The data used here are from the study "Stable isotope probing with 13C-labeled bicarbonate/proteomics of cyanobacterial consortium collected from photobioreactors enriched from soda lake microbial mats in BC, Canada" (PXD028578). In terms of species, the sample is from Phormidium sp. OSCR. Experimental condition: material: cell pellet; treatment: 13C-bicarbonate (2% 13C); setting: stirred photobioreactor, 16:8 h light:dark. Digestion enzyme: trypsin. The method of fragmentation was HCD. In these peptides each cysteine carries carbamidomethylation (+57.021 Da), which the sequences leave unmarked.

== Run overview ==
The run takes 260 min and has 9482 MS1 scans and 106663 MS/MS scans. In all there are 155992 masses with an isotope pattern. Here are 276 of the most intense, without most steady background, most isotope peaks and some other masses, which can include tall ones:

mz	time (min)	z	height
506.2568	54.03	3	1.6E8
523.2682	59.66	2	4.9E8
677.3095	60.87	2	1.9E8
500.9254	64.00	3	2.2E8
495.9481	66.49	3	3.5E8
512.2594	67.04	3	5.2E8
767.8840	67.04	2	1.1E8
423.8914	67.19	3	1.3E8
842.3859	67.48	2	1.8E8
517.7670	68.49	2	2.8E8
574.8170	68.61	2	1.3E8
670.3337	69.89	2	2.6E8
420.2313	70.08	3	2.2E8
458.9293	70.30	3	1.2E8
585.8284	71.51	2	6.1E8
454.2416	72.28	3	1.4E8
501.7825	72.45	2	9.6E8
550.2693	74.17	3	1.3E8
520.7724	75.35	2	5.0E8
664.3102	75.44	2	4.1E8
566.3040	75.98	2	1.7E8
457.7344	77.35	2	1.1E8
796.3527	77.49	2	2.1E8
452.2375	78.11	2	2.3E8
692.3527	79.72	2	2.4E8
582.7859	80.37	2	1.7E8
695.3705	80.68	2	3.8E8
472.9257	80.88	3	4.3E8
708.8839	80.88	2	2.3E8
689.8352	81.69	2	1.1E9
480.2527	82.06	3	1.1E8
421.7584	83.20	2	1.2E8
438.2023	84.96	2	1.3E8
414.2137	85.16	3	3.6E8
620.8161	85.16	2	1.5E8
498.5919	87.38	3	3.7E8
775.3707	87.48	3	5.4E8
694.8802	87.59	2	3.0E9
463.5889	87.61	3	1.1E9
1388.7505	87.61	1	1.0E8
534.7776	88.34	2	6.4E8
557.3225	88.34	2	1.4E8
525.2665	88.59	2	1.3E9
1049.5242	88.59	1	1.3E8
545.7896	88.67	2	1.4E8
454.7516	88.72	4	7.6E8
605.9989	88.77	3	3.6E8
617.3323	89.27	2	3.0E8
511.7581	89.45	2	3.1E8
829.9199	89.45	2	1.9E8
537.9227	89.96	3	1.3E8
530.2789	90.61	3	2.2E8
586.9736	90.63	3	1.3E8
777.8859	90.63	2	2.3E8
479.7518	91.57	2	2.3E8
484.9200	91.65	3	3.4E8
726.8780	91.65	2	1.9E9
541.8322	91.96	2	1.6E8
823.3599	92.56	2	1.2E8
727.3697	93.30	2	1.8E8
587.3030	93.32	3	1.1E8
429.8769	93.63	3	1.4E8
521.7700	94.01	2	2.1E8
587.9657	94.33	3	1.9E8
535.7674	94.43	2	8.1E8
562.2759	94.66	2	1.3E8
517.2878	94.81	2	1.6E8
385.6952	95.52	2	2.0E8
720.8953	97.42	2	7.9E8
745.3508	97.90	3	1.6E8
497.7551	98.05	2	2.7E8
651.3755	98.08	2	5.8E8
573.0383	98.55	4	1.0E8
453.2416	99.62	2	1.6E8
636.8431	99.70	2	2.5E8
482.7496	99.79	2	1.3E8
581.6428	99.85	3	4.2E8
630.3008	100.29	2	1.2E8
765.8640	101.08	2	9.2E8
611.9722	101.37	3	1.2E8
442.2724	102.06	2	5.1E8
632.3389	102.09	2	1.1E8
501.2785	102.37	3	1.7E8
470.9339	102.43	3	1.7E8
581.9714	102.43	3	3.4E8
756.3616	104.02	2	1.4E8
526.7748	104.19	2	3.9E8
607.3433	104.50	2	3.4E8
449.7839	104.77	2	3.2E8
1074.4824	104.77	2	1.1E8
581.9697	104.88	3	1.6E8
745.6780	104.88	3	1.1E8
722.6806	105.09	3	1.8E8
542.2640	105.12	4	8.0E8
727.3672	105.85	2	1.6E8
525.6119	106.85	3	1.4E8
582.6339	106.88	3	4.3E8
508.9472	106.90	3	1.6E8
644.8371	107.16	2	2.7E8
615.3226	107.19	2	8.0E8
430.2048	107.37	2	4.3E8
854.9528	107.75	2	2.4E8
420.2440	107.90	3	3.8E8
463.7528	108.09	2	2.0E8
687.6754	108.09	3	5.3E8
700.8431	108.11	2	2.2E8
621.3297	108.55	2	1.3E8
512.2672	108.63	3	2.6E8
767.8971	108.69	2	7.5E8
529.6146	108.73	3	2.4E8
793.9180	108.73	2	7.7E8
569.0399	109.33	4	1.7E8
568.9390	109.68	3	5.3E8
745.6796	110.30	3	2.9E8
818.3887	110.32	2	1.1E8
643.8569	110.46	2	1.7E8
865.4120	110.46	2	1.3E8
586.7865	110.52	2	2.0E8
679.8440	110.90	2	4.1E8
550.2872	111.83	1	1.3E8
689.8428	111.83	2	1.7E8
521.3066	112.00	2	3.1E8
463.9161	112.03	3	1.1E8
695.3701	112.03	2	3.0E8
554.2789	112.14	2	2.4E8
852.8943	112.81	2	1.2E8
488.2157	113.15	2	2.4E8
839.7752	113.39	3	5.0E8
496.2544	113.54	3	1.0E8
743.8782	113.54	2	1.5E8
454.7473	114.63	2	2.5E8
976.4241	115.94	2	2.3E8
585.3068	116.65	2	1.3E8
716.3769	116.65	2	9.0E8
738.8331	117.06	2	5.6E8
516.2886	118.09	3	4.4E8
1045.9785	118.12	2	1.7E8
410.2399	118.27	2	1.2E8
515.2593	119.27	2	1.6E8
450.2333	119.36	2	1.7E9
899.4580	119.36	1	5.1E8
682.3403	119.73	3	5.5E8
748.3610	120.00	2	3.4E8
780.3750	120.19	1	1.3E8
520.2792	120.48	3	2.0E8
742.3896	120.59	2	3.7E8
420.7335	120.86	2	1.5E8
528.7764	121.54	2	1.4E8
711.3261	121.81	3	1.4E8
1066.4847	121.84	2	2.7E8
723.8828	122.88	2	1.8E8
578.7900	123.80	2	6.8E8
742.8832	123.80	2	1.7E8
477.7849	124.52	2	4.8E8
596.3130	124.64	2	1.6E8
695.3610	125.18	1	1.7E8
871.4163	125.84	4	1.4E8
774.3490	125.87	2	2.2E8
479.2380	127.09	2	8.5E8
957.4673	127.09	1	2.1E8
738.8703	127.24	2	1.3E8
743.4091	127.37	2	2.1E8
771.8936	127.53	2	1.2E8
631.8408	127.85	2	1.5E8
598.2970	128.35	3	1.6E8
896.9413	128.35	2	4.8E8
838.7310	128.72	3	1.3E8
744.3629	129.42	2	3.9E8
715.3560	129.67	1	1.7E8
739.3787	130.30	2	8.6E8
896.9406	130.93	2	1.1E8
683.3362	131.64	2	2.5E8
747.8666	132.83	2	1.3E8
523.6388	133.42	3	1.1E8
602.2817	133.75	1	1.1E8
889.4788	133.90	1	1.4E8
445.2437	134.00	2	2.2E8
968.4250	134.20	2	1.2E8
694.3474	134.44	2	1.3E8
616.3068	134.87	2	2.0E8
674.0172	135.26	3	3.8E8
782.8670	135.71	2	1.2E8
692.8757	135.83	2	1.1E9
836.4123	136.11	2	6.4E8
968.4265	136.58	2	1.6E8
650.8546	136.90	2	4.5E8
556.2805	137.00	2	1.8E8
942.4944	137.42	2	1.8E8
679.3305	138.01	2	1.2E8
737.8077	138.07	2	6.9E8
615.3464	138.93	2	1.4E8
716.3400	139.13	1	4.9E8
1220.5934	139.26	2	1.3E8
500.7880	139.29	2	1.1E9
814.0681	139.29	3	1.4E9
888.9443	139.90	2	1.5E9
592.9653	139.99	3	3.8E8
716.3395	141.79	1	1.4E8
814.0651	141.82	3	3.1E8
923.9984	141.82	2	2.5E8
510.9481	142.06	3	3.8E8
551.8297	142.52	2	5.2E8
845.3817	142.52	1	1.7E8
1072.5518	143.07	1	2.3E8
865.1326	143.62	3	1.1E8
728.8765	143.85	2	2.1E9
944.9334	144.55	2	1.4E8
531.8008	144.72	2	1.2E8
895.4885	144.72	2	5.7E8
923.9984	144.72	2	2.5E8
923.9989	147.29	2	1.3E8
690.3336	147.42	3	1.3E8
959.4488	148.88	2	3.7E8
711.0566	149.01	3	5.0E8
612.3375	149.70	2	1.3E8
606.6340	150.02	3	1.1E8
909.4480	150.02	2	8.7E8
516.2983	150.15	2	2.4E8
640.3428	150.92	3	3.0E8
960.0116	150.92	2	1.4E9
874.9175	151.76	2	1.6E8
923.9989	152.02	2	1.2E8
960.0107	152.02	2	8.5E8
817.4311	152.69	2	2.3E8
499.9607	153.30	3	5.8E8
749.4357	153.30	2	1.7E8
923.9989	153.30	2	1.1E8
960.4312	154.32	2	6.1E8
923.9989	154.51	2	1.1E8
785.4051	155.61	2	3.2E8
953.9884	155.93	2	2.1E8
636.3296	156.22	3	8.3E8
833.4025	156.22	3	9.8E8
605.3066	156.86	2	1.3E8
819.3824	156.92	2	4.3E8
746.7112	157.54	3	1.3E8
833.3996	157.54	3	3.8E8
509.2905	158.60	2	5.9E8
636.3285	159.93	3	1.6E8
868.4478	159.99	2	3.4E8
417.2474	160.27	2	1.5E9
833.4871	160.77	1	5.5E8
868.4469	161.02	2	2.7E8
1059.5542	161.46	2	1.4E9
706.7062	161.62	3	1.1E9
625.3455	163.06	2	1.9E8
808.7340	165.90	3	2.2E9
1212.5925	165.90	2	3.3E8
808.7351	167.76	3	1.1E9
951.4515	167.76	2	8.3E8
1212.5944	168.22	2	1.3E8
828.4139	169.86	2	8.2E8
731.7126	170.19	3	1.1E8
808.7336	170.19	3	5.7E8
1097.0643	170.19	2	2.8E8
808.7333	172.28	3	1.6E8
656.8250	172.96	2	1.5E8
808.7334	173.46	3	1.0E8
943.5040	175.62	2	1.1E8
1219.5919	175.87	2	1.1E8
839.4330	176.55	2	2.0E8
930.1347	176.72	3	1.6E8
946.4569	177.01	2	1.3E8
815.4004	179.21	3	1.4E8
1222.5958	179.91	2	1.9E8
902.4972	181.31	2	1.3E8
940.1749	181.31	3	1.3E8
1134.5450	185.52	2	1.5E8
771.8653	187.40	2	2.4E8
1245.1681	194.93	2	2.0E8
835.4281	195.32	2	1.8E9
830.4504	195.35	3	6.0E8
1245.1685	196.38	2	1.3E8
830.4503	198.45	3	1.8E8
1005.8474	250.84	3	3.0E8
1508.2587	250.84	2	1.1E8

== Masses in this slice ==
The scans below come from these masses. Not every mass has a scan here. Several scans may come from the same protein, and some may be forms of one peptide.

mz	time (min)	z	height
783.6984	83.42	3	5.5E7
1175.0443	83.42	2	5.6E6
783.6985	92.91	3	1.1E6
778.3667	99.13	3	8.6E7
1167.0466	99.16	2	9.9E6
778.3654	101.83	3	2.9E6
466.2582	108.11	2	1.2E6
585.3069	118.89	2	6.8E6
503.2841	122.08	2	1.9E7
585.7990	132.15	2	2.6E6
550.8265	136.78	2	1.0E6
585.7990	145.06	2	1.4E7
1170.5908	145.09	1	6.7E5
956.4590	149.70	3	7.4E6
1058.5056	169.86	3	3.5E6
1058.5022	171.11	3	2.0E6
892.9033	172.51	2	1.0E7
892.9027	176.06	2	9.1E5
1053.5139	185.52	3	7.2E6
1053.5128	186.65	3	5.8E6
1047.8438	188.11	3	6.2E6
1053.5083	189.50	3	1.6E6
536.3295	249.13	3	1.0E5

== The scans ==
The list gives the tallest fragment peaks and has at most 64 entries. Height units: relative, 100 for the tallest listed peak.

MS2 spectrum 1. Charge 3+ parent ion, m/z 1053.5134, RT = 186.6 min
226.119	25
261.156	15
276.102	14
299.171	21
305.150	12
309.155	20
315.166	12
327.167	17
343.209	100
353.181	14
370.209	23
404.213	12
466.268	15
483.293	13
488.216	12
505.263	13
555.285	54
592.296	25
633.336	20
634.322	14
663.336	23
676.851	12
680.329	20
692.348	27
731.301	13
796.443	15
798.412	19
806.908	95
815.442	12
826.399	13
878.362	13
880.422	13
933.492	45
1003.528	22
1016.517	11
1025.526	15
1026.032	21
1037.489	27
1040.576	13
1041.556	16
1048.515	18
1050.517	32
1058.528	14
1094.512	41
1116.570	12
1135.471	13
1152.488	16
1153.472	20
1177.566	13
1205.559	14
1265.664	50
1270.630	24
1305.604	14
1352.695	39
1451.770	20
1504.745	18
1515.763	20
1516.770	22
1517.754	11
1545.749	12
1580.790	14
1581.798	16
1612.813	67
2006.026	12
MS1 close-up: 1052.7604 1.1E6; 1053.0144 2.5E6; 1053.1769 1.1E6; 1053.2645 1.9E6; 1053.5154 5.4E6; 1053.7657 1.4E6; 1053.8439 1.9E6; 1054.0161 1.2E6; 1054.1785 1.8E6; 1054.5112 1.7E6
Top candidate: MGADNGM(ox)LAFEPQTVQ(deam)VSPGDTVHWVINK
Assignment confidence: 50%
Close rivals: M(ox)GADNGMLAFEPQTVQVSPGDTVHWVINK as its M+1 isotope [25%]; MGADNGM(ox)LAFEPQTVQVSPGDTVHWVINK as its M+1 isotope [5%]; MGADNGM(ox)LAFEPQ(deam)TVQVSPGDTVHWVINK [5%]
Fragment annotation, assuming the first:
y11: 1265.664
y12: 1352.695
y18^2+: 1003.528
y13: 1451.770
y11^2+: 633.336
b11: 1153.472
y14 isotope: 1581.798
y6: 796.443
y2: 261.156
y14: 1580.790
b11-H2O: 1135.471
y12^2+: 676.851
y18: 2006.026

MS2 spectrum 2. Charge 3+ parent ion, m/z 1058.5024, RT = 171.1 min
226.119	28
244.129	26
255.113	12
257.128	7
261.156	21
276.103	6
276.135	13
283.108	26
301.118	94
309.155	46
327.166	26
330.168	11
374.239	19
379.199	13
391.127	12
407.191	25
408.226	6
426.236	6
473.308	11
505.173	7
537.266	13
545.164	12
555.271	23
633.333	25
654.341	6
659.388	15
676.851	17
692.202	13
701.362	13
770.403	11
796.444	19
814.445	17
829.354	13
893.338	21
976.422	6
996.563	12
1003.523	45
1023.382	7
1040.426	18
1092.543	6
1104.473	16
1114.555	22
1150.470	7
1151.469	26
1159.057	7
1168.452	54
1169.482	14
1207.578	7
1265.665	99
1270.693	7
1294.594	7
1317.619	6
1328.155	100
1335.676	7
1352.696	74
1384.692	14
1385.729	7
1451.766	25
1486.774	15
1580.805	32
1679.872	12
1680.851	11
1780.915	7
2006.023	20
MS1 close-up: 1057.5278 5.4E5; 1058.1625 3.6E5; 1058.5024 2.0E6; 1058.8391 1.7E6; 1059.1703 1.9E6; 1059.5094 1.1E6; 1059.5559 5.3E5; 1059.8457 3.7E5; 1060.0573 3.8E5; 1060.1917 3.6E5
Top candidate: M(ox)GADNGM(ox)LAFEPQTVQVSPGDTVHWVINK
Assignment confidence: 99%
Fragment annotation:
y11: 1265.665
y12: 1352.696
int(PQT-H2O): 309.155
int(PQT): 327.166
y2-NH3: 244.129
y11^2+: 633.333
y13: 1451.766
y2: 261.156
y3: 374.239
y6: 796.444
b10: 1040.426
y12^2+: 676.851
y5: 659.388
b7-NH3: 692.202
b9-CH4SO: 829.354
y8: 996.563
b4: 391.127
b6-NH3: 545.164
y4: 473.308
b5: 505.173
y12-NH3: 1335.676
b10-NH3: 1023.382
int(PQTV): 426.236
b3: 276.103
b10-CH4SO: 976.422

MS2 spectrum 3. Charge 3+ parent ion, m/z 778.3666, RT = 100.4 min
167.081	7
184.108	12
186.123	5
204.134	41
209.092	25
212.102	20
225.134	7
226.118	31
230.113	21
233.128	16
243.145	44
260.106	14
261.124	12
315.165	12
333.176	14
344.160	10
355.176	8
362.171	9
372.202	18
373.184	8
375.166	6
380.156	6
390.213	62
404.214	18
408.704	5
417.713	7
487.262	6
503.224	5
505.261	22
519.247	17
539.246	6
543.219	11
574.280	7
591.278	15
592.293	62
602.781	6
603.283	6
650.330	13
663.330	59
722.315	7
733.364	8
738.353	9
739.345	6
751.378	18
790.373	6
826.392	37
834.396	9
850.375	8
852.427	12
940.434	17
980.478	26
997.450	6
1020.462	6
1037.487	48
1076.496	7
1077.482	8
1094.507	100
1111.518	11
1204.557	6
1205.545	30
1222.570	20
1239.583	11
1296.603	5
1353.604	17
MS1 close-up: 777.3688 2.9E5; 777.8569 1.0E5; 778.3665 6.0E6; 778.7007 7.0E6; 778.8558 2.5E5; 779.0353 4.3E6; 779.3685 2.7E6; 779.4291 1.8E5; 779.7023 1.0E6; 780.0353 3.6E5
Top candidate: NKFPYTTQMQGPNYASTAEGK
Assignment confidence: 99%
Fragment annotation:
y11: 1094.507
b3: 390.213
y6: 592.293
y7: 663.330
y10: 1037.487
b2: 243.145
y2: 204.134
y8: 826.392
b2-NH3: 226.118
y12-NH3: 1205.545
b8: 980.478
y5: 505.261
int(TQ): 230.113
int(PN): 212.102
y12: 1222.570
y4: 404.214
b6: 751.378
b3-H2O: 372.202
y10^2+: 519.247
y13: 1353.604
y9: 940.434
int(PY-CO): 233.128
int(PYTTQ): 591.278
y3: 333.176
int(QM): 260.106
b5: 650.330
int(PN-CO): 184.108
b7: 852.427
int(PY): 261.124
y3-H2O: 315.165
b10: 1239.583
b9: 1111.518
int(PYT-H2O): 344.160
int(PYT): 362.171
y11-NH3: 1077.482
b6-H2O: 733.364
b3-NH3: 373.184
y6-H2O: 574.280
b7-H2O^2+: 417.713
y11-H2O: 1076.496
int(PYTTQM): 722.315
b2-H2O: 225.134
int(PNY): 375.166
y12-H2O: 1204.557
b4: 487.262
y12-H2O^2+ isotope: 603.283
y11-NH3^2+: 539.246
y12-H2O^2+: 602.781
y10-NH3: 1020.462
y2-H2O: 186.123
b11: 1296.603

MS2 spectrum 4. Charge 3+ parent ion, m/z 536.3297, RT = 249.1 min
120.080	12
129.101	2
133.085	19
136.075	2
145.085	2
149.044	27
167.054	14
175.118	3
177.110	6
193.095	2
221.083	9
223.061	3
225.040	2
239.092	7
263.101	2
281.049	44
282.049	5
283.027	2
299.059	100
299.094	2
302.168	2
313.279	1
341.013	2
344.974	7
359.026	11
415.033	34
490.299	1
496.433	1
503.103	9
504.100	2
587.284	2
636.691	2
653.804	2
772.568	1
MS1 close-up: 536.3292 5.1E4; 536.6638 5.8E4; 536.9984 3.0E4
Top candidate: unidentified

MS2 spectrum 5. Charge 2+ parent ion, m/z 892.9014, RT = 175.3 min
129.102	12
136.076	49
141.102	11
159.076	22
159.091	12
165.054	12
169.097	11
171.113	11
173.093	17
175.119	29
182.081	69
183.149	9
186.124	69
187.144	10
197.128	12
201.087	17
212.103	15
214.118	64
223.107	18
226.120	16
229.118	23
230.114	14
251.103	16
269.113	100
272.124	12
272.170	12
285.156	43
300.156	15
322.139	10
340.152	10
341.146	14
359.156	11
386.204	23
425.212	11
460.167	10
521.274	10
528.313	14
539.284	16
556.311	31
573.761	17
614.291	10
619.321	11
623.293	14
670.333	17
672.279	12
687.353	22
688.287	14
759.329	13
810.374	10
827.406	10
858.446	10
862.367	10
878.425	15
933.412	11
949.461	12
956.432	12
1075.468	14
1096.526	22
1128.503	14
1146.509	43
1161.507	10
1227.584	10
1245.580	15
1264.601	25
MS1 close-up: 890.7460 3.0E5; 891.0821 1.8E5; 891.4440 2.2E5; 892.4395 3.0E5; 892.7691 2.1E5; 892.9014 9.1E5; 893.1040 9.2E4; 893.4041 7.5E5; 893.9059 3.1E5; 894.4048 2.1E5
Top candidate: NVATGLMSADDAVEAASY
Assignment confidence: 99%
Fragment annotation:
y2: 269.113
y1: 182.081
a2: 186.124
b2: 214.118
imm. Y: 136.076
b12: 1146.509
b3: 285.156
b6: 556.311
b4: 386.204
int(VE): 229.118
int(TG): 159.076
b7: 687.353
int(EA): 201.087
int(AT): 173.093
b6-NH3: 539.284
y2-H2O: 251.103
b13: 1245.580
int(ATG-H2O): 212.103
int(AVE): 300.156
b12-H2O: 1128.503
a6: 528.313
b11: 1075.468
int(ATG): 230.114
int(EAA): 272.124
int(EAAS): 359.156
b5-H2O: 425.212
int(VA): 171.113
y3: 340.152
b9-H2O: 827.406
y3-H2O: 322.139

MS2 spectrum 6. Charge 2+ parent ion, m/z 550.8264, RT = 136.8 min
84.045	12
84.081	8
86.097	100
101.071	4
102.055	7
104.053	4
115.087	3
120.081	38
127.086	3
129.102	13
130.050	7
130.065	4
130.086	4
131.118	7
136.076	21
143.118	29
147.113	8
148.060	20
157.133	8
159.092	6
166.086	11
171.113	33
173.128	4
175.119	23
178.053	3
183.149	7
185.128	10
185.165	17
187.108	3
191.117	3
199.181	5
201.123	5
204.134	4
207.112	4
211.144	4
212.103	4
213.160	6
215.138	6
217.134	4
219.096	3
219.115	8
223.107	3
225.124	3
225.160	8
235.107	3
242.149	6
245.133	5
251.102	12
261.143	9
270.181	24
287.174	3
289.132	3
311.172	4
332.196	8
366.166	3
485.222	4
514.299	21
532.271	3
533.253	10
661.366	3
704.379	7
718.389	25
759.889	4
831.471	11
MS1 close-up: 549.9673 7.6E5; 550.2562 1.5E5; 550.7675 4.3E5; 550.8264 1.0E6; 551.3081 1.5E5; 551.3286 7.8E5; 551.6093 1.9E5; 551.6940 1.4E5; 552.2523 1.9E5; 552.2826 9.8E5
Top candidate: AVVIGFPNVGK
Assignment confidence: 50%
Close rivals: AVVLGFPNVGK [50%]
I/L variants: identical fragment masses.
From: Ribosome biogenesis GTPase A (NIES30_03655, A0A1U7JBK7, Phormidium tenue)
Fragment annotation, assuming the first:
imm. L/I: 86.097
imm. F: 120.081
b2: 171.113
a2: 143.118
y7: 718.389
b3: 270.181
y5: 514.299
int(VI-CO): 185.165
y1-H2O: 129.102
y8: 831.471
y1: 147.113
imm. K-NH3: 84.081
int(VI): 213.160
int(PNV): 311.172
y2: 204.134
y1-NH3: 130.086
int(PN): 212.103
y2-NH3: 187.108
y6: 661.366

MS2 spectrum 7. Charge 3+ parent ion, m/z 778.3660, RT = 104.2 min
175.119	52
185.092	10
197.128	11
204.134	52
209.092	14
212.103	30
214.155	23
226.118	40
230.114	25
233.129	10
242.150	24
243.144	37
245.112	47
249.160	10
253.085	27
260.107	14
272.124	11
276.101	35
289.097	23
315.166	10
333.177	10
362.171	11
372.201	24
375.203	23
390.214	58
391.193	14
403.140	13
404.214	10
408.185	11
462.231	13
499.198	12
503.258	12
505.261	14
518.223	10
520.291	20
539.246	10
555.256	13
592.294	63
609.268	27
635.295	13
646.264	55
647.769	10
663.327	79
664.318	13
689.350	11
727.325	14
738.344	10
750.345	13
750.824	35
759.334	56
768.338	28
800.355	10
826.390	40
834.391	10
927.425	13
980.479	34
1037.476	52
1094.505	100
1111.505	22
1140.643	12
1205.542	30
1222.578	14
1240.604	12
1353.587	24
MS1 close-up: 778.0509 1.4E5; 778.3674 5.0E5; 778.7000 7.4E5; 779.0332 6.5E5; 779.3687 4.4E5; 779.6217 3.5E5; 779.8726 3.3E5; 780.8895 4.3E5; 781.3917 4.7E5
The same precursor as scan 3, but 4 min later. The peaks in common include scan 3's y5, y6, y7, y8, y10, y11, y12 and y13.
Top candidate: NKFPYTTQMQGPNYASTAEGK
Assignment confidence: 99%
Fragment annotation:
y11: 1094.505
y7: 663.327
y6: 592.294
b3: 390.214
y2: 204.134
y10: 1037.476
y8: 826.390
b2-NH3: 226.118
b2: 243.144
b8: 980.479
y12-NH3: 1205.542
int(PN): 212.103
int(TQ): 230.114
b3-H2O: 372.201
y13: 1353.587
b9: 1111.505
int(QM): 260.107
y12: 1222.578
y5: 505.261
int(PYT): 362.171
y11-NH3^2+: 539.246
y3: 333.177
y4: 404.214
y3-H2O: 315.166

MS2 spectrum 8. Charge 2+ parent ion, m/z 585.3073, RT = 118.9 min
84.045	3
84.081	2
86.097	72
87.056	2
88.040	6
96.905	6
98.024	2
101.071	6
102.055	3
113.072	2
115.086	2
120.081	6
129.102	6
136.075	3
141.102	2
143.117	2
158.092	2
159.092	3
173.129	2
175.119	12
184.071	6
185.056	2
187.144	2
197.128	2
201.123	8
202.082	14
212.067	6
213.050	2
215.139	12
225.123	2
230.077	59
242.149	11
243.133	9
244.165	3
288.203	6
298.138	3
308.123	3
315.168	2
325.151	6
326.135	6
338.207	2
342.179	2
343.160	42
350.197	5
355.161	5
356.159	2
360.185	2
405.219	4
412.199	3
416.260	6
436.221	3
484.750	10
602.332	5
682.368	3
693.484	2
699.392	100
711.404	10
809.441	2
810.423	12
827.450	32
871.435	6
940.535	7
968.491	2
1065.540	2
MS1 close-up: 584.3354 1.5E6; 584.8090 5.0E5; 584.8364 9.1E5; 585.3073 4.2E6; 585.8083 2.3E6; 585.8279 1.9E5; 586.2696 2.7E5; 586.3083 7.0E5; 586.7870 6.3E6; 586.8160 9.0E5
Top candidate: NDIQPWQLR
Assignment confidence: 99%
Fragment annotation:
y5: 699.392
imm. L/I: 86.097
b2: 230.077
b3: 343.160
y6: 827.450
a2: 202.082
y1: 175.119
y6-NH3: 810.423
int(IQ): 242.149
y7: 940.535
imm. D: 88.040
b3-H2O: 325.151
y2: 288.203
y3: 416.260
imm. Q: 101.071
b2-H2O: 212.067
b3-NH3: 326.135
y5^2+: 350.197
imm. Q-NH3: 84.045
y5-NH3: 682.368
int(QPW): 412.199
imm. W: 159.092
a1: 87.056
b2-NH3: 213.050
a3: 315.168
y1-NH3: 158.092

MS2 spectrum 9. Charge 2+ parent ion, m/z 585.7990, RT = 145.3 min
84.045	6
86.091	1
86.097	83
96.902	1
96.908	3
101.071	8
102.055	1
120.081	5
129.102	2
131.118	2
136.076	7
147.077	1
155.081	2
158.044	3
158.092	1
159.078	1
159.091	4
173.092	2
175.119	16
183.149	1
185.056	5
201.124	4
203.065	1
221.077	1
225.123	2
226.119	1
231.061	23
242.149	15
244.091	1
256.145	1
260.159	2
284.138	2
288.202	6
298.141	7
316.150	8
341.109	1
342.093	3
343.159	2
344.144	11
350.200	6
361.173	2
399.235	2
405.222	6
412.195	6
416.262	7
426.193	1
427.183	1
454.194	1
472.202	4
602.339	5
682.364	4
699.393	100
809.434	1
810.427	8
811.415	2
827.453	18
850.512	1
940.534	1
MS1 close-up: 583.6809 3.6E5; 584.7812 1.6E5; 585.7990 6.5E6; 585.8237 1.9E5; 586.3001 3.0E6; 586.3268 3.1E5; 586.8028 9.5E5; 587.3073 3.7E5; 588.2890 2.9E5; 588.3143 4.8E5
Compared with scan 8, this peptide measures about 0.98 Da heavier. Recurring here: that scan's y1, y2, y3, y5, y5^2+, y6 and y7. Shifted by that mass: scan 8's b2 to 231.061, b3 to 344.144.
Top candidate: N(deam)DIQPWQLR
Assignment confidence: 99%
Fragment annotation:
y5: 699.393
imm. L/I: 86.097
b2: 231.061
y6: 827.453
y1: 175.119
int(IQ): 242.149
b3: 344.144
a3: 316.150
imm. Q: 101.071
y6-NH3: 810.427
y3: 416.262
y2: 288.202
int(QPW): 412.195
imm. Q-NH3: 84.045
y5^2+: 350.200
y4: 602.339
y5-NH3: 682.364
b4: 472.202
imm. W: 159.091
y3-NH3: 399.235
int(PW): 284.138
a2: 203.065
int(QP): 226.119
int(PW-CO): 256.145
b4-H2O: 454.194
y1-NH3: 158.092
y7: 940.534

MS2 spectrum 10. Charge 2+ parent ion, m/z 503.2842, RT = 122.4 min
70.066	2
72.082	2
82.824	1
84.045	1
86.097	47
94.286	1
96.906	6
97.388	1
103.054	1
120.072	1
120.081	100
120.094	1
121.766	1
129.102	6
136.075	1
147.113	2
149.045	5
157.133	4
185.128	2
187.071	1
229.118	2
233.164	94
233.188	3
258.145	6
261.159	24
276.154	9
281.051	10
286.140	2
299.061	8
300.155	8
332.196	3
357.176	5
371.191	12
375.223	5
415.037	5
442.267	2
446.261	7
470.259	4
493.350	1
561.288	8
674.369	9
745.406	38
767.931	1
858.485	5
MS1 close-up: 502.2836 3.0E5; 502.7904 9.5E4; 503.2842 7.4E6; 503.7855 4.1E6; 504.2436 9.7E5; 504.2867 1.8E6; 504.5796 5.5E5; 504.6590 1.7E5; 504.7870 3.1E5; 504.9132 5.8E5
Top candidate: FLAIDAVEK
Assignment confidence: 99%
From: Transketolase (NIES30_10590, A0A1U7J6L3, Phormidium tenue)
Fragment annotation:
imm. F: 120.081
a2: 233.164
imm. L/I: 86.097
y7: 745.406
b2: 261.159
int(AIDA): 371.191
y2: 276.154
y6: 674.369
int(AID): 300.155
y5: 561.288
y4: 446.261
y2-H2O: 258.145
y1-H2O: 129.102
y3: 375.223
y8: 858.485
int(LA-CO): 157.133
b3: 332.196
int(DAV): 286.140
y1: 147.113
int(LA): 185.128
int(ID): 229.118
imm. V: 72.082
int(DA): 187.071
imm. E-H2O: 84.045

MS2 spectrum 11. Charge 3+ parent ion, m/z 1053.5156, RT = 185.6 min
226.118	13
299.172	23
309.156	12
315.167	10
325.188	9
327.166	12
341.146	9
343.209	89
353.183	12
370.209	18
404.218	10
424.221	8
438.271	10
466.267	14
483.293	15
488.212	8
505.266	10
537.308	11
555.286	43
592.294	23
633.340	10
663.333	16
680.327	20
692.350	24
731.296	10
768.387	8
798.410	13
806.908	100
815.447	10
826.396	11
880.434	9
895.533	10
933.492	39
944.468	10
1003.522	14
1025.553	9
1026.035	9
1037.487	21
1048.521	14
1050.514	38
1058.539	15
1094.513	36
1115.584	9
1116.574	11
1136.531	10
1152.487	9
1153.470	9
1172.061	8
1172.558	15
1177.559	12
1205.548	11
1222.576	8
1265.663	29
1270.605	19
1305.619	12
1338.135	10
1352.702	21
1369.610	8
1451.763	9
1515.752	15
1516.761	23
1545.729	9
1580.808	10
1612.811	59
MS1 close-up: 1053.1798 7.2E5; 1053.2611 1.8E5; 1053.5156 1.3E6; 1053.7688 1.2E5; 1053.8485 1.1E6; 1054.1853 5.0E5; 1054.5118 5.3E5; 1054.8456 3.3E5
Top candidate: MGADNGM(ox)LAFEPQTVQVSPGDTVHWVINK as its M+1 isotope
Assignment confidence: 35%
Close rivals: M(ox)GADNGMLAFEPQTVQ(deam)VSPGDTVHWVINK [15%]; something else [50%]
Fragment annotation, assuming the first:
y11: 1265.663
y12: 1352.702
y19-H2O^2+: 1058.539
y11^2+: 633.340
y13: 1451.763
b11: 1153.470

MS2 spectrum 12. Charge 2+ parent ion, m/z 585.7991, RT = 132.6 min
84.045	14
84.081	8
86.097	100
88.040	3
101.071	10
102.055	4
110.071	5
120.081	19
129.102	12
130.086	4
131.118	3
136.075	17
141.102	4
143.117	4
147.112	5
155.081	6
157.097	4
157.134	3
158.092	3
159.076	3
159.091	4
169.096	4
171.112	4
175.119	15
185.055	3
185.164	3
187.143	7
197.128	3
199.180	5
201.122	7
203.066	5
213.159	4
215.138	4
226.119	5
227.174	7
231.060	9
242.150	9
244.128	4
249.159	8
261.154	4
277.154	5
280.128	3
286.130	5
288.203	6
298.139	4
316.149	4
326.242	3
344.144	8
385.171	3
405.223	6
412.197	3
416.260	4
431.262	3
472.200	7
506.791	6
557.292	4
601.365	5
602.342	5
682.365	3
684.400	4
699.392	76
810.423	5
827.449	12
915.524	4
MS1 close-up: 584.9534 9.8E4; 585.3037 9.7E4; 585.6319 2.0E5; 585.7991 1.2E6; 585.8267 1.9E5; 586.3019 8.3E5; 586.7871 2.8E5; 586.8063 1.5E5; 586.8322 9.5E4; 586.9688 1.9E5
The same precursor as scan 9, but 13 min earlier. Recurring here: scan 9's b3, b4, y1, y2, y3, y4, y5 and y6.
Top candidate: N(deam)DIQPWQLR
Assignment confidence: 98%
Fragment annotation:
imm. L/I: 86.097
y5: 699.392
y1: 175.119
imm. Q-NH3: 84.045
y6: 827.449
imm. Q: 101.071
b2: 231.060
int(IQ): 242.150
b3: 344.144
b4: 472.200
y2: 288.203
y6-NH3: 810.423
int(QP): 226.119
y4: 602.342
a2: 203.066
y3: 416.260
imm. W: 159.091
a3: 316.149
y5-NH3: 682.365
a1: 88.040
int(QPW): 412.197
y1-NH3: 158.092

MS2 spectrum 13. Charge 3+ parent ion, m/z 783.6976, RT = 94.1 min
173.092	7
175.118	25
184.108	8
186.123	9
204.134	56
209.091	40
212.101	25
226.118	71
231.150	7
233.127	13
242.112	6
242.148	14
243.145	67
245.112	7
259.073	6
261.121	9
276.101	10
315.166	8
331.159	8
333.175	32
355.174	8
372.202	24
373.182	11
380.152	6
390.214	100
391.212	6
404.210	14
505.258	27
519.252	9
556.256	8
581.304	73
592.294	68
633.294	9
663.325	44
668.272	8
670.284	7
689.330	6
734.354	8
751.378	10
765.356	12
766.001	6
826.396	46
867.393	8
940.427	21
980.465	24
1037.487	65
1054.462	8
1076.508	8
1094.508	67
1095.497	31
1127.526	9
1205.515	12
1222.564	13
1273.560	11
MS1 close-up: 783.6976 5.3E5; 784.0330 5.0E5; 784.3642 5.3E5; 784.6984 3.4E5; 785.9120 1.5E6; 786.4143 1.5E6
Relative to scan 3, the neutral mass is about 15.99 Da heavier. Shared peaks include scan 3's y6, y7, y8, y9, y10, y10^2+, y11 and y12. Moved by the same mass: that scan's b9 to 1127.526.
Top candidate: NKFPYTTQM(ox)QGPNYASTAEGK
Assignment confidence: 99%
Fragment annotation:
b3: 390.214
b2-NH3: 226.118
y6: 592.294
b2: 243.145
y11: 1094.508
y10: 1037.487
y2: 204.134
y8: 826.396
y7: 663.325
y3: 333.175
y5: 505.258
int(PN): 212.101
b3-H2O: 372.202
b8: 980.465
y9: 940.427
y4: 404.210
y12: 1222.564
int(PY-CO): 233.127
b3-NH3: 373.182
int(QM(ox)): 276.101
b6: 751.378
b9: 1127.526
int(PY): 261.121
b5-NH3: 633.294
y10^2+: 519.252
y2-H2O: 186.123
y11-H2O: 1076.508
b6-NH3: 734.354
int(PN-CO): 184.108
int(TTQ): 331.159
y3-H2O: 315.166
int(TA): 173.092

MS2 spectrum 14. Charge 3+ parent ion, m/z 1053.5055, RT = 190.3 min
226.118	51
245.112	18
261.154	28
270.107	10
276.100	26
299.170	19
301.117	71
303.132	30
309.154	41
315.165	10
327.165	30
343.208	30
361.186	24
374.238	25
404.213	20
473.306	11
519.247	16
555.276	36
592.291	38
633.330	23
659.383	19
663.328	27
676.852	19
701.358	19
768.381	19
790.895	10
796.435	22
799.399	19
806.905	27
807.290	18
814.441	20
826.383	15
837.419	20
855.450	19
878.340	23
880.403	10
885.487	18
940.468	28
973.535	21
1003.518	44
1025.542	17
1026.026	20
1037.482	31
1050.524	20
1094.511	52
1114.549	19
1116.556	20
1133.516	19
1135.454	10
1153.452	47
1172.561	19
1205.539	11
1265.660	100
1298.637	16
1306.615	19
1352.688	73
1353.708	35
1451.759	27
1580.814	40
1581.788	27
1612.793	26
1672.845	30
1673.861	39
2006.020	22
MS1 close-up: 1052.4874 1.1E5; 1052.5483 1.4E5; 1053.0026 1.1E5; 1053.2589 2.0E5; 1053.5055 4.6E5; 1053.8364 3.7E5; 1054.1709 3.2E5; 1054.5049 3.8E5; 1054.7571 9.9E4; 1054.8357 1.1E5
Relative to scan 2, this peptide measures about 14.99 Da lighter. Recurring here: scan 2's y4, y5, y6, y11, y11^2+, y12, y12^2+ and y13.
Top candidate: M(ox)GADNGMLAFEPQTVQ(deam)VSPGDTVHWVINK
Assignment confidence: 75%
Close rivals: MGADNGM(ox)LAFEPQTVQ(deam)VSPGDTVHWVINK [10%]
The site of the modification is ambiguous.
Fragment annotation, assuming the first:
y11: 1265.660
y12: 1352.688
b11: 1153.452
y18^2+: 1003.518
int(PQT-H2O): 309.154
y14: 1580.814
int(PQTVQ(deam)): 555.276
int(PQT): 327.165
y2: 261.154
y13: 1451.759
b3: 276.100
y3: 374.238
y11^2+: 633.330
y6: 796.435
y18: 2006.020
y5: 659.383
y12^2+: 676.852
y4: 473.306
b11-H2O: 1135.454
y14^2+: 790.895
int(PGD): 270.107

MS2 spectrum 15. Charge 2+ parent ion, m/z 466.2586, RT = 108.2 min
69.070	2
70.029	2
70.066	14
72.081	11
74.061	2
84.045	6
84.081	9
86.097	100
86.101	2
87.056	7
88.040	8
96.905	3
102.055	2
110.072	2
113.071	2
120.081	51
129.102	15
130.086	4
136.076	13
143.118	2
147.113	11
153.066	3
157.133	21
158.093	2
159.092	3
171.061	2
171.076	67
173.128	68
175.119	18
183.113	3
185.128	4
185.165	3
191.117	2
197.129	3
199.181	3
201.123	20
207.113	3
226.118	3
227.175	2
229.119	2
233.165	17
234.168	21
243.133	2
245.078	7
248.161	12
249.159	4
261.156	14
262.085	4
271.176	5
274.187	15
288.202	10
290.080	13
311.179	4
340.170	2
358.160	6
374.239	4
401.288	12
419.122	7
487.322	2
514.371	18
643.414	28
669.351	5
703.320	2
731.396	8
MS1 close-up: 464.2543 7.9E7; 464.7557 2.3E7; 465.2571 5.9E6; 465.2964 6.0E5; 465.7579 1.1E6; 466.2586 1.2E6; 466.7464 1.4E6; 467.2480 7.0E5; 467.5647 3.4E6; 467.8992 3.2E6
Top candidate: SLDELLNK
Assignment confidence: 98%
Fragment annotation:
imm. L/I: 86.097
a2: 173.128
b2: 201.123
y1-H2O: 129.102
y2: 261.156
y1: 147.113
imm. K-NH3: 84.081
y6: 731.396
imm. D: 88.040
imm. N: 87.056
int(LDE): 358.160
imm. E-H2O: 84.045
y1-NH3: 130.086
y3: 374.239
b2-H2O: 183.113
imm. E: 102.055
y4: 487.322

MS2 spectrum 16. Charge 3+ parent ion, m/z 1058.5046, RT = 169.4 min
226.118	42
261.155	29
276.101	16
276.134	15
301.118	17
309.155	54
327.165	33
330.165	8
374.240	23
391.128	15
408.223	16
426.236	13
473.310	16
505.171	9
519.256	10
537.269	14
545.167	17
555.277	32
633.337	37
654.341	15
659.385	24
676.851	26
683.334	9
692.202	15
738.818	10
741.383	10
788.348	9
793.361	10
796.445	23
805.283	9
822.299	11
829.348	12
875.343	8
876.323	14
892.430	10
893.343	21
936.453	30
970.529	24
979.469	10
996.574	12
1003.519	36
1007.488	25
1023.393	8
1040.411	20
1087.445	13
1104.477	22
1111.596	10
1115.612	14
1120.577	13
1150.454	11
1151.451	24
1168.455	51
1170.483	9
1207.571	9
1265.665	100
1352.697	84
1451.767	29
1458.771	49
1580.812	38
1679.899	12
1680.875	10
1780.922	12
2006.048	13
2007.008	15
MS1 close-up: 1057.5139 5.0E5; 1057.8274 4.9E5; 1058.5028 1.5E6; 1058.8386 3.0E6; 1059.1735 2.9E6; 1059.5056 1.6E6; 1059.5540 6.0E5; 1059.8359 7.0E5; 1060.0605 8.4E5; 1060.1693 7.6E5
The same precursor as scan 2, but 2 min earlier. The peaks in common include scan 2's y5, y6, y8, y11, y11^2+, y12, y12^2+ and y13.
Top candidate: M(ox)GADNGM(ox)LAFEPQTVQVSPGDTVHWVINK
Assignment confidence: 99%
Fragment annotation:
y11: 1265.665
y12: 1352.697
int(PQT-H2O): 309.155
int(PQ): 226.118
y11^2+: 633.337
int(PQT): 327.165
y2: 261.155
y13: 1451.767
y12^2+: 676.851
y5: 659.385
b11-H2O: 1151.451
y6: 796.445
y3: 374.240
b9: 893.343
b10: 1040.411
b6-NH3: 545.167
y4: 473.310
b3: 276.101
b7-NH3: 692.202
b4: 391.128
b9-NH3: 876.323
int(PQTV): 426.236
b9-CH4SO: 829.348
y8: 996.574
y9: 1111.596
b8-NH3: 805.283
b5: 505.171
b10-NH3: 1023.393
b9-H2O: 875.343

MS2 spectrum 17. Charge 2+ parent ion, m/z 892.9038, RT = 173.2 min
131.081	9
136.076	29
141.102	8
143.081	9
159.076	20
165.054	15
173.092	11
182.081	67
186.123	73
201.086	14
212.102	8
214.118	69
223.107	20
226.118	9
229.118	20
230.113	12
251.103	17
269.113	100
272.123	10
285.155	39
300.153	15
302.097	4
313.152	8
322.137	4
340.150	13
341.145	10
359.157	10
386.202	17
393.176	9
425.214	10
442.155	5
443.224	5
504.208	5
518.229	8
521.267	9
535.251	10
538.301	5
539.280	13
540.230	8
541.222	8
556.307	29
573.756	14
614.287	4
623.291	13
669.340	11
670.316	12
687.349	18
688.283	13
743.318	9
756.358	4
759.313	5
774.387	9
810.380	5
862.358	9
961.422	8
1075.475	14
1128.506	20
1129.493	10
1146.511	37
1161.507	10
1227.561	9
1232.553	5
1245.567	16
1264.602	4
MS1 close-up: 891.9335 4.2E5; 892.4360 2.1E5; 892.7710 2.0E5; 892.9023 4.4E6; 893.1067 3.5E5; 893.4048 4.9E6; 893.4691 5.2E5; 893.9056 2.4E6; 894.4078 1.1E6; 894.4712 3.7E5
The same precursor as scan 5, but 2 min earlier. Shared peaks include scan 5's b6, b7, b11, b12, b13, y1, y2 and y3.
Top candidate: NVATGLMSADDAVEAASY
Assignment confidence: 99%
Fragment annotation:
y2: 269.113
a2: 186.123
b2: 214.118
y1: 182.081
b3: 285.155
b12: 1146.511
imm. Y: 136.076
b6: 556.307
int(VE): 229.118
int(TG): 159.076
b12-H2O: 1128.506
b7: 687.349
y2-H2O: 251.103
b4: 386.202
b13: 1245.567
int(AVE): 300.153
int(EA): 201.086
b11: 1075.475
b6-NH3: 539.280
y3: 340.150
b7-NH3: 670.316
int(ATG): 230.113
b7-H2O: 669.340
int(AT): 173.092
b5-H2O: 425.214
int(EAAS): 359.157
int(EAA): 272.123
b13-H2O: 1227.561
b8: 774.387
y4-H2O: 393.176
int(AA): 143.081
int(TG-CO): 131.081
int(ATG-H2O): 212.102
y5: 540.230
b6-H2O: 538.301
b5: 443.224
y3-H2O: 322.137
int(ADD): 302.097

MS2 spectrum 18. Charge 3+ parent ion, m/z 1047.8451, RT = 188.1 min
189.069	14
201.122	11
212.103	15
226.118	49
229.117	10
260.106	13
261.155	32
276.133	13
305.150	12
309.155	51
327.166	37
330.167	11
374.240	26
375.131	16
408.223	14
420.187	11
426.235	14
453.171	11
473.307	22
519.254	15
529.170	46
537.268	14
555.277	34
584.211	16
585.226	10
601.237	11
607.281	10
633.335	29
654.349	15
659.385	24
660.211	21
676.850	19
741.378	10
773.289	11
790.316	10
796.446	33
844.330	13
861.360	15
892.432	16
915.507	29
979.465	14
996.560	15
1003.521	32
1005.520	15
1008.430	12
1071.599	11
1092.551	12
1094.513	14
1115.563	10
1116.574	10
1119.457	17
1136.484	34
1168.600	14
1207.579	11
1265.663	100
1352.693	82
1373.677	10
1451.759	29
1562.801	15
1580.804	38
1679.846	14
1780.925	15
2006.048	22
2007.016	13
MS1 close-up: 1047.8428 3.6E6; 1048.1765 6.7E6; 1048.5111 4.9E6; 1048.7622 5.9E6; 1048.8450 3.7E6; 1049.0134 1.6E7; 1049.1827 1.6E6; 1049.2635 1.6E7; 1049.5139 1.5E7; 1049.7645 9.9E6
Against scan 2, the neutral mass is about 31.97 Da lighter. The peaks in common include that scan's y5, y6, y8, y11, y11^2+, y12, y12^2+ and y13.
Top candidate: MGADNGMLAFEPQTVQVSPGDTVHWVINK
Assignment confidence: 99%
Fragment annotation:
y11: 1265.663
y12: 1352.693
int(PQT-H2O): 309.155
int(PQ): 226.118
b6-NH3: 529.170
int(PQT): 327.166
y6: 796.446
y2: 261.155
y11^2+: 633.335
y13: 1451.759
y3: 374.240
y5: 659.385
y4: 473.307
b7-NH3: 660.211
y12^2+: 676.850
b11-H2O: 1119.457
b4: 375.131
y14-NH3: 1562.801
b9: 861.360
y8: 996.560
b2: 189.069
int(PQTV): 426.235
y10: 1168.600
b9-NH3: 844.330
b3: 260.106
b10: 1008.430
int(TV): 201.122
b8-NH3: 773.289
b8: 790.316
int(PGDTVH): 607.281

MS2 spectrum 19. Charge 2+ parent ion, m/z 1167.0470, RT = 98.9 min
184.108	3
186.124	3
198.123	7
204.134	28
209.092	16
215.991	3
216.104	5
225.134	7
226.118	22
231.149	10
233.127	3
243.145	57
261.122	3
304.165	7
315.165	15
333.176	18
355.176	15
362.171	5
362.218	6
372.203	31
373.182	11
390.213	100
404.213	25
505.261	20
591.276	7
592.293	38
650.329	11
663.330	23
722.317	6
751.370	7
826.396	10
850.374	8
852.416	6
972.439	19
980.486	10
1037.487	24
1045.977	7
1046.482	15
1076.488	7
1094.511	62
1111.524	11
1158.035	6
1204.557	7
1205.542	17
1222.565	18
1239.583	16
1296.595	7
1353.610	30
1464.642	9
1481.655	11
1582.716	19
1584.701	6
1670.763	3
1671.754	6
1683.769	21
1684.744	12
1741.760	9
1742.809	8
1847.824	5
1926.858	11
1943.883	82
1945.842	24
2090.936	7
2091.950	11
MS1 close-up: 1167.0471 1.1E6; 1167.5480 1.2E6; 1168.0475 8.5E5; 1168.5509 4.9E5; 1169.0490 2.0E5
The same neutral mass as scan 3, in a different charge state. Recurring here: that scan's y5, y6, y7, y8, y10, y11, y12 and y13.
Top candidate: NKFPYTTQMQGPNYASTAEGK
Assignment confidence: 99%
Fragment annotation:
b3: 390.213
y18: 1943.883
y11: 1094.511
b2: 243.145
y6: 592.293
b3-H2O: 372.203
y13: 1353.610
y2: 204.134
y4: 404.213
y10: 1037.487
y7: 663.330
b2-NH3: 226.118
y16: 1683.769
y5: 505.261
y15: 1582.716
y18^2+: 972.439
y12: 1222.565
y3: 333.176
y12-NH3: 1205.542
b10: 1239.583
y19^2+ isotope: 1046.482
y3-H2O: 315.165
y18-NH3: 1926.858
y14: 1481.655
b5: 650.329
y19 isotope: 2091.950
b9: 1111.524
y8: 826.396
b8: 980.486
y14-NH3: 1464.642
b6: 751.370
y12-H2O: 1204.557
y19: 2090.936
int(PYTTQ): 591.276
b2-H2O: 225.134
y19^2+: 1045.977
b11: 1296.595
precursor-H2O^2+: 1158.035
int(PYTTQM): 722.317
b7: 852.416
a3: 362.218
b14 isotope: 1671.754
int(PYT): 362.171
int(PY): 261.122
int(PY-CO): 233.127
b14: 1670.763
y2-H2O: 186.124

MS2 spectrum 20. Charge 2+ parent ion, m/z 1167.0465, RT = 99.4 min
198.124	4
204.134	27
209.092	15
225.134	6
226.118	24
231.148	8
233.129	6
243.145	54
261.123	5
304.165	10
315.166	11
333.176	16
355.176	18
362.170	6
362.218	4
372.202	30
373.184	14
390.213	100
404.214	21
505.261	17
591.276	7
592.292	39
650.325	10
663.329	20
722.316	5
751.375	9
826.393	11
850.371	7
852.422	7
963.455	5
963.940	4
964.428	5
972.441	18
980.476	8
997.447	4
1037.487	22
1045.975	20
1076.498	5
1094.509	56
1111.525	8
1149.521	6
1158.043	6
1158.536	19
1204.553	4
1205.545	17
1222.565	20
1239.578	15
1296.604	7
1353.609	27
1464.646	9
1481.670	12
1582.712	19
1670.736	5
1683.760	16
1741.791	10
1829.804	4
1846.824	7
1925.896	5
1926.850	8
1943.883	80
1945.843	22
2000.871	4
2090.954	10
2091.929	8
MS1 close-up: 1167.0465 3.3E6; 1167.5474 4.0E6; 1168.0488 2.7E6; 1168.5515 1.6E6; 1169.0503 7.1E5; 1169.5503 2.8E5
Same neutral mass as scan 3, at another charge. Shared peaks include that scan's y5, y6, y7, y8, y10, y11, y12 and y13.
Top candidate: NKFPYTTQMQGPNYASTAEGK
Assignment confidence: 99%
Fragment annotation:
b3: 390.213
y18: 1943.883
y11: 1094.509
b2: 243.145
y6: 592.292
b3-H2O: 372.202
y2: 204.134
y13: 1353.609
b2-NH3: 226.118
y10: 1037.487
y4: 404.214
y7: 663.329
y19^2+: 1045.975
y12: 1222.565
y15: 1582.712
precursor-NH3^2+: 1158.536
y18^2+: 972.441
y12-NH3: 1205.545
y5: 505.261
y16: 1683.760
y3: 333.176
b10: 1239.578
b3-NH3: 373.184
y14: 1481.670
y3-H2O: 315.166
y8: 826.393
y19: 2090.954
b15: 1741.791
b5: 650.325
b6: 751.375
y14-NH3: 1464.646
b8: 980.476
y18-NH3: 1926.850
b9: 1111.525
y17: 1846.824
b11: 1296.604
int(PYTTQ): 591.276
b7: 852.422
b2-H2O: 225.134
precursor-H2O^2+: 1158.043
int(PYT): 362.170
int(PY-CO): 233.129
int(PYTTQM): 722.316
b8-NH3: 963.455
int(PY): 261.123
y11-H2O: 1076.498
y12-H2O: 1204.553
y17-NH3: 1829.804
a3: 362.218

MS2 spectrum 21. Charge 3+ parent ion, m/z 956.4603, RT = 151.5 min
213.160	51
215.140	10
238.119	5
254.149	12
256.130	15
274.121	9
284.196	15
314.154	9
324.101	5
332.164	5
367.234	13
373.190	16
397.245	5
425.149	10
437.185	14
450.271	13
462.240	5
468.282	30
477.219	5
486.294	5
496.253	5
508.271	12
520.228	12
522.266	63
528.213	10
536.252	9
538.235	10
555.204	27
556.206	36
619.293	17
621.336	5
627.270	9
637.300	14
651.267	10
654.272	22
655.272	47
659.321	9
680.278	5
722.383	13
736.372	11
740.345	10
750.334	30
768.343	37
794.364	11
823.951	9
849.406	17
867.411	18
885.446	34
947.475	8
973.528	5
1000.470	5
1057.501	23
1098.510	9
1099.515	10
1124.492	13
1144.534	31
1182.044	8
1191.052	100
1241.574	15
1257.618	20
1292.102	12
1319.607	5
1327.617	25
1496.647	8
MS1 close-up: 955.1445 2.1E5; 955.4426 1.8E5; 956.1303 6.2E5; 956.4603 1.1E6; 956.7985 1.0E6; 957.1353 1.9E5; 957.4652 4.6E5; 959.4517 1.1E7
Top candidate: LTRENLGWSYGEFEIPEDALSHM(ox)R as its M+1 isotope
Assignment confidence: 35%
Close rivals: something else [65%]
From: Transketolase (NIES30_10590, A0A1U7J6L3, Phormidium tenue), if the peptide is right
Fragment annotation:
b2: 215.140
y9^2+: 536.252
y5: 659.321

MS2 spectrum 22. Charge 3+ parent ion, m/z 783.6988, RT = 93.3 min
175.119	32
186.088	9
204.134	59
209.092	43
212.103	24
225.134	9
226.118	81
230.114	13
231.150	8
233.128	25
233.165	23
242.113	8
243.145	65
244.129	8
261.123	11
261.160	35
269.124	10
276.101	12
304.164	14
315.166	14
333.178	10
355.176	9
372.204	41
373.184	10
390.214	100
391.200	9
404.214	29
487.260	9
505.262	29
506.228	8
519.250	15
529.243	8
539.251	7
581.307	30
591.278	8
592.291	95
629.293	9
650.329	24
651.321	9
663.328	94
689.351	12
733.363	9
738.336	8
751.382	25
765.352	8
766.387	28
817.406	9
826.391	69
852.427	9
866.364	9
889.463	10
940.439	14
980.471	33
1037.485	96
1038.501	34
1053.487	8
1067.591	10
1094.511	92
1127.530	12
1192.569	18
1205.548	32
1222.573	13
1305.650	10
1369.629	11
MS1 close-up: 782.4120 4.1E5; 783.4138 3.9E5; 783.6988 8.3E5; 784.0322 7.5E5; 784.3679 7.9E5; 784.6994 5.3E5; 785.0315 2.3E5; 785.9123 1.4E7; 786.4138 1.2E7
The same precursor as scan 13. Shared peaks include that scan's y6, y7, y8, y9, y10, y10^2+, y11 and y12.
Top candidate: NKFPYTTQM(ox)QGPNYASTAEGK
Assignment confidence: 99%
Fragment annotation:
b3: 390.214
y10: 1037.485
y6: 592.291
y7: 663.328
y11: 1094.511
b2-NH3: 226.118
y8: 826.391
b2: 243.145
y2: 204.134
b3-H2O: 372.204
b8: 980.471
y12-NH3: 1205.548
y5: 505.262
y4: 404.214
b6: 751.382
int(PY-CO): 233.128
b5: 650.329
int(PN): 212.103
y10^2+: 519.250
y3-H2O: 315.166
y9: 940.439
y12: 1222.573
int(TQ): 230.114
b9: 1127.530
int(QM(ox)): 276.101
int(PY): 261.123
y13: 1369.629
y3: 333.178
int(GPN): 269.124
b3-NH3: 373.184
int(QG): 186.088
b7: 852.427
b4: 487.260
b2-H2O: 225.134
b6-H2O: 733.363
int(PYTTQ): 591.278
y5-H2O^2+: 244.129
y11-NH3^2+: 539.251

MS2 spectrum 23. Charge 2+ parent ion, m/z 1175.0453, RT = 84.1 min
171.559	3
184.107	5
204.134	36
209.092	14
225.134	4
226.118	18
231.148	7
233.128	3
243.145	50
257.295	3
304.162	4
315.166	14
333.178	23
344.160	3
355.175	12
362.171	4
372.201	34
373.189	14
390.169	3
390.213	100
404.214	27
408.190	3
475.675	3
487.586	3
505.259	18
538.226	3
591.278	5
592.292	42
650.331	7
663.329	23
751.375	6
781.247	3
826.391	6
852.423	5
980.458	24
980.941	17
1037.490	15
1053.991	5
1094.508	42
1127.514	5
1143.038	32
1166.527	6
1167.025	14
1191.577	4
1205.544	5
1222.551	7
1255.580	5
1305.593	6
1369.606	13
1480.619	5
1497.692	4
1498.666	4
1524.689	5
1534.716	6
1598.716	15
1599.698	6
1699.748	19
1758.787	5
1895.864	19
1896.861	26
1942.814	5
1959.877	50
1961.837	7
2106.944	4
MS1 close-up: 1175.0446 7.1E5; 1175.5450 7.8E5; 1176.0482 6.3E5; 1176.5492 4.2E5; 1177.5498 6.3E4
Same neutral mass as scan 22, in a different charge state, but 9 min earlier. Shared peaks include that scan's y5, y6, y7, y8, y10, y11, y12 and y13.
Top candidate: NKFPYTTQM(ox)QGPNYASTAEGK
Assignment confidence: 99%
Fragment annotation:
b3: 390.213
y18: 1959.877
b2: 243.145
y11: 1094.508
y6: 592.292
y2: 204.134
b3-H2O: 372.201
precursor-CH4SO^2+: 1143.038
y4: 404.214
y18-CH4SO isotope: 1896.861
y7: 663.329
y3: 333.178
y16: 1699.748
y18-CH4SO: 1895.864
y5: 505.259
b2-NH3: 226.118
y15: 1598.716
y10: 1037.490
y3-H2O: 315.166
b3-NH3: 373.189
precursor-NH3^2+ isotope: 1167.025
y13: 1369.606
b5: 650.331
y12: 1222.551
precursor-NH3^2+: 1166.527
y15-CH4SO: 1534.716
b6: 751.375
y8: 826.391
b7: 852.423
y12-NH3: 1205.544
int(PYTTQ): 591.278
y14-NH3: 1480.619
b10: 1255.580
b9: 1127.514
y19: 2106.944
b2-H2O: 225.134
int(PYT): 362.171
b10-CH4SO: 1191.577
int(PYT-H2O): 344.160
int(FPY): 408.190

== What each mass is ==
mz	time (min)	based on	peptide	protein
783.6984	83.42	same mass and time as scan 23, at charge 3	NKFPYTTQM(ox)QGPNYASTAEGK	-
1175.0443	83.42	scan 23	NKFPYTTQM(ox)QGPNYASTAEGK	-
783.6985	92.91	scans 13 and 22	NKFPYTTQM(ox)QGPNYASTAEGK	-
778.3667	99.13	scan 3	NKFPYTTQMQGPNYASTAEGK	-
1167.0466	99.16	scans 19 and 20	NKFPYTTQMQGPNYASTAEGK	-
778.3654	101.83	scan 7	NKFPYTTQMQGPNYASTAEGK	-
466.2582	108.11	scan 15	SLDELLNK	-
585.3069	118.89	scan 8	NDIQPWQLR	-
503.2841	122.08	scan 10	FLAIDAVEK	Transketolase (A0A1U7J6L3)
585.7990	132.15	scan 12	N(deam)DIQPWQLR	-
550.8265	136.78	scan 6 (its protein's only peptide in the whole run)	AVVIGFPNVGK (I or L uncertain)	Ribosome biogenesis GTPase A (A0A1U7JBK7) (rests on one peptide)
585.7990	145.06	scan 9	N(deam)DIQPWQLR	-
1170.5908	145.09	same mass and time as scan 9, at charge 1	N(deam)DIQPWQLR	-
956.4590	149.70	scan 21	LTRENLGWSYGEFEIPEDALSHM(ox)R as its M+1 isotope (only a guess)	Transketolase (A0A1U7J6L3), if the peptide is right
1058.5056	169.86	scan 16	M(ox)GADNGM(ox)LAFEPQTVQVSPGDTVHWVINK	-
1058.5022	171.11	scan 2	M(ox)GADNGM(ox)LAFEPQTVQVSPGDTVHWVINK	-
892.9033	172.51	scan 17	NVATGLMSADDAVEAASY	-
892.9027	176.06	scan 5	NVATGLMSADDAVEAASY	-
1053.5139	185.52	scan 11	MGADNGM(ox)LAFEPQTVQVSPGDTVHWVINK as its M+1 isotope (only a guess)	-
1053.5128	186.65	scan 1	MGADNGM(ox)LAFEPQTVQ(deam)VSPGDTVHWVINK (modification uncertain)	-
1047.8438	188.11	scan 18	MGADNGMLAFEPQTVQVSPGDTVHWVINK	-
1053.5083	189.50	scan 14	M(ox)GADNGMLAFEPQTVQ(deam)VSPGDTVHWVINK (site uncertain)	-
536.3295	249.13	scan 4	unknown	-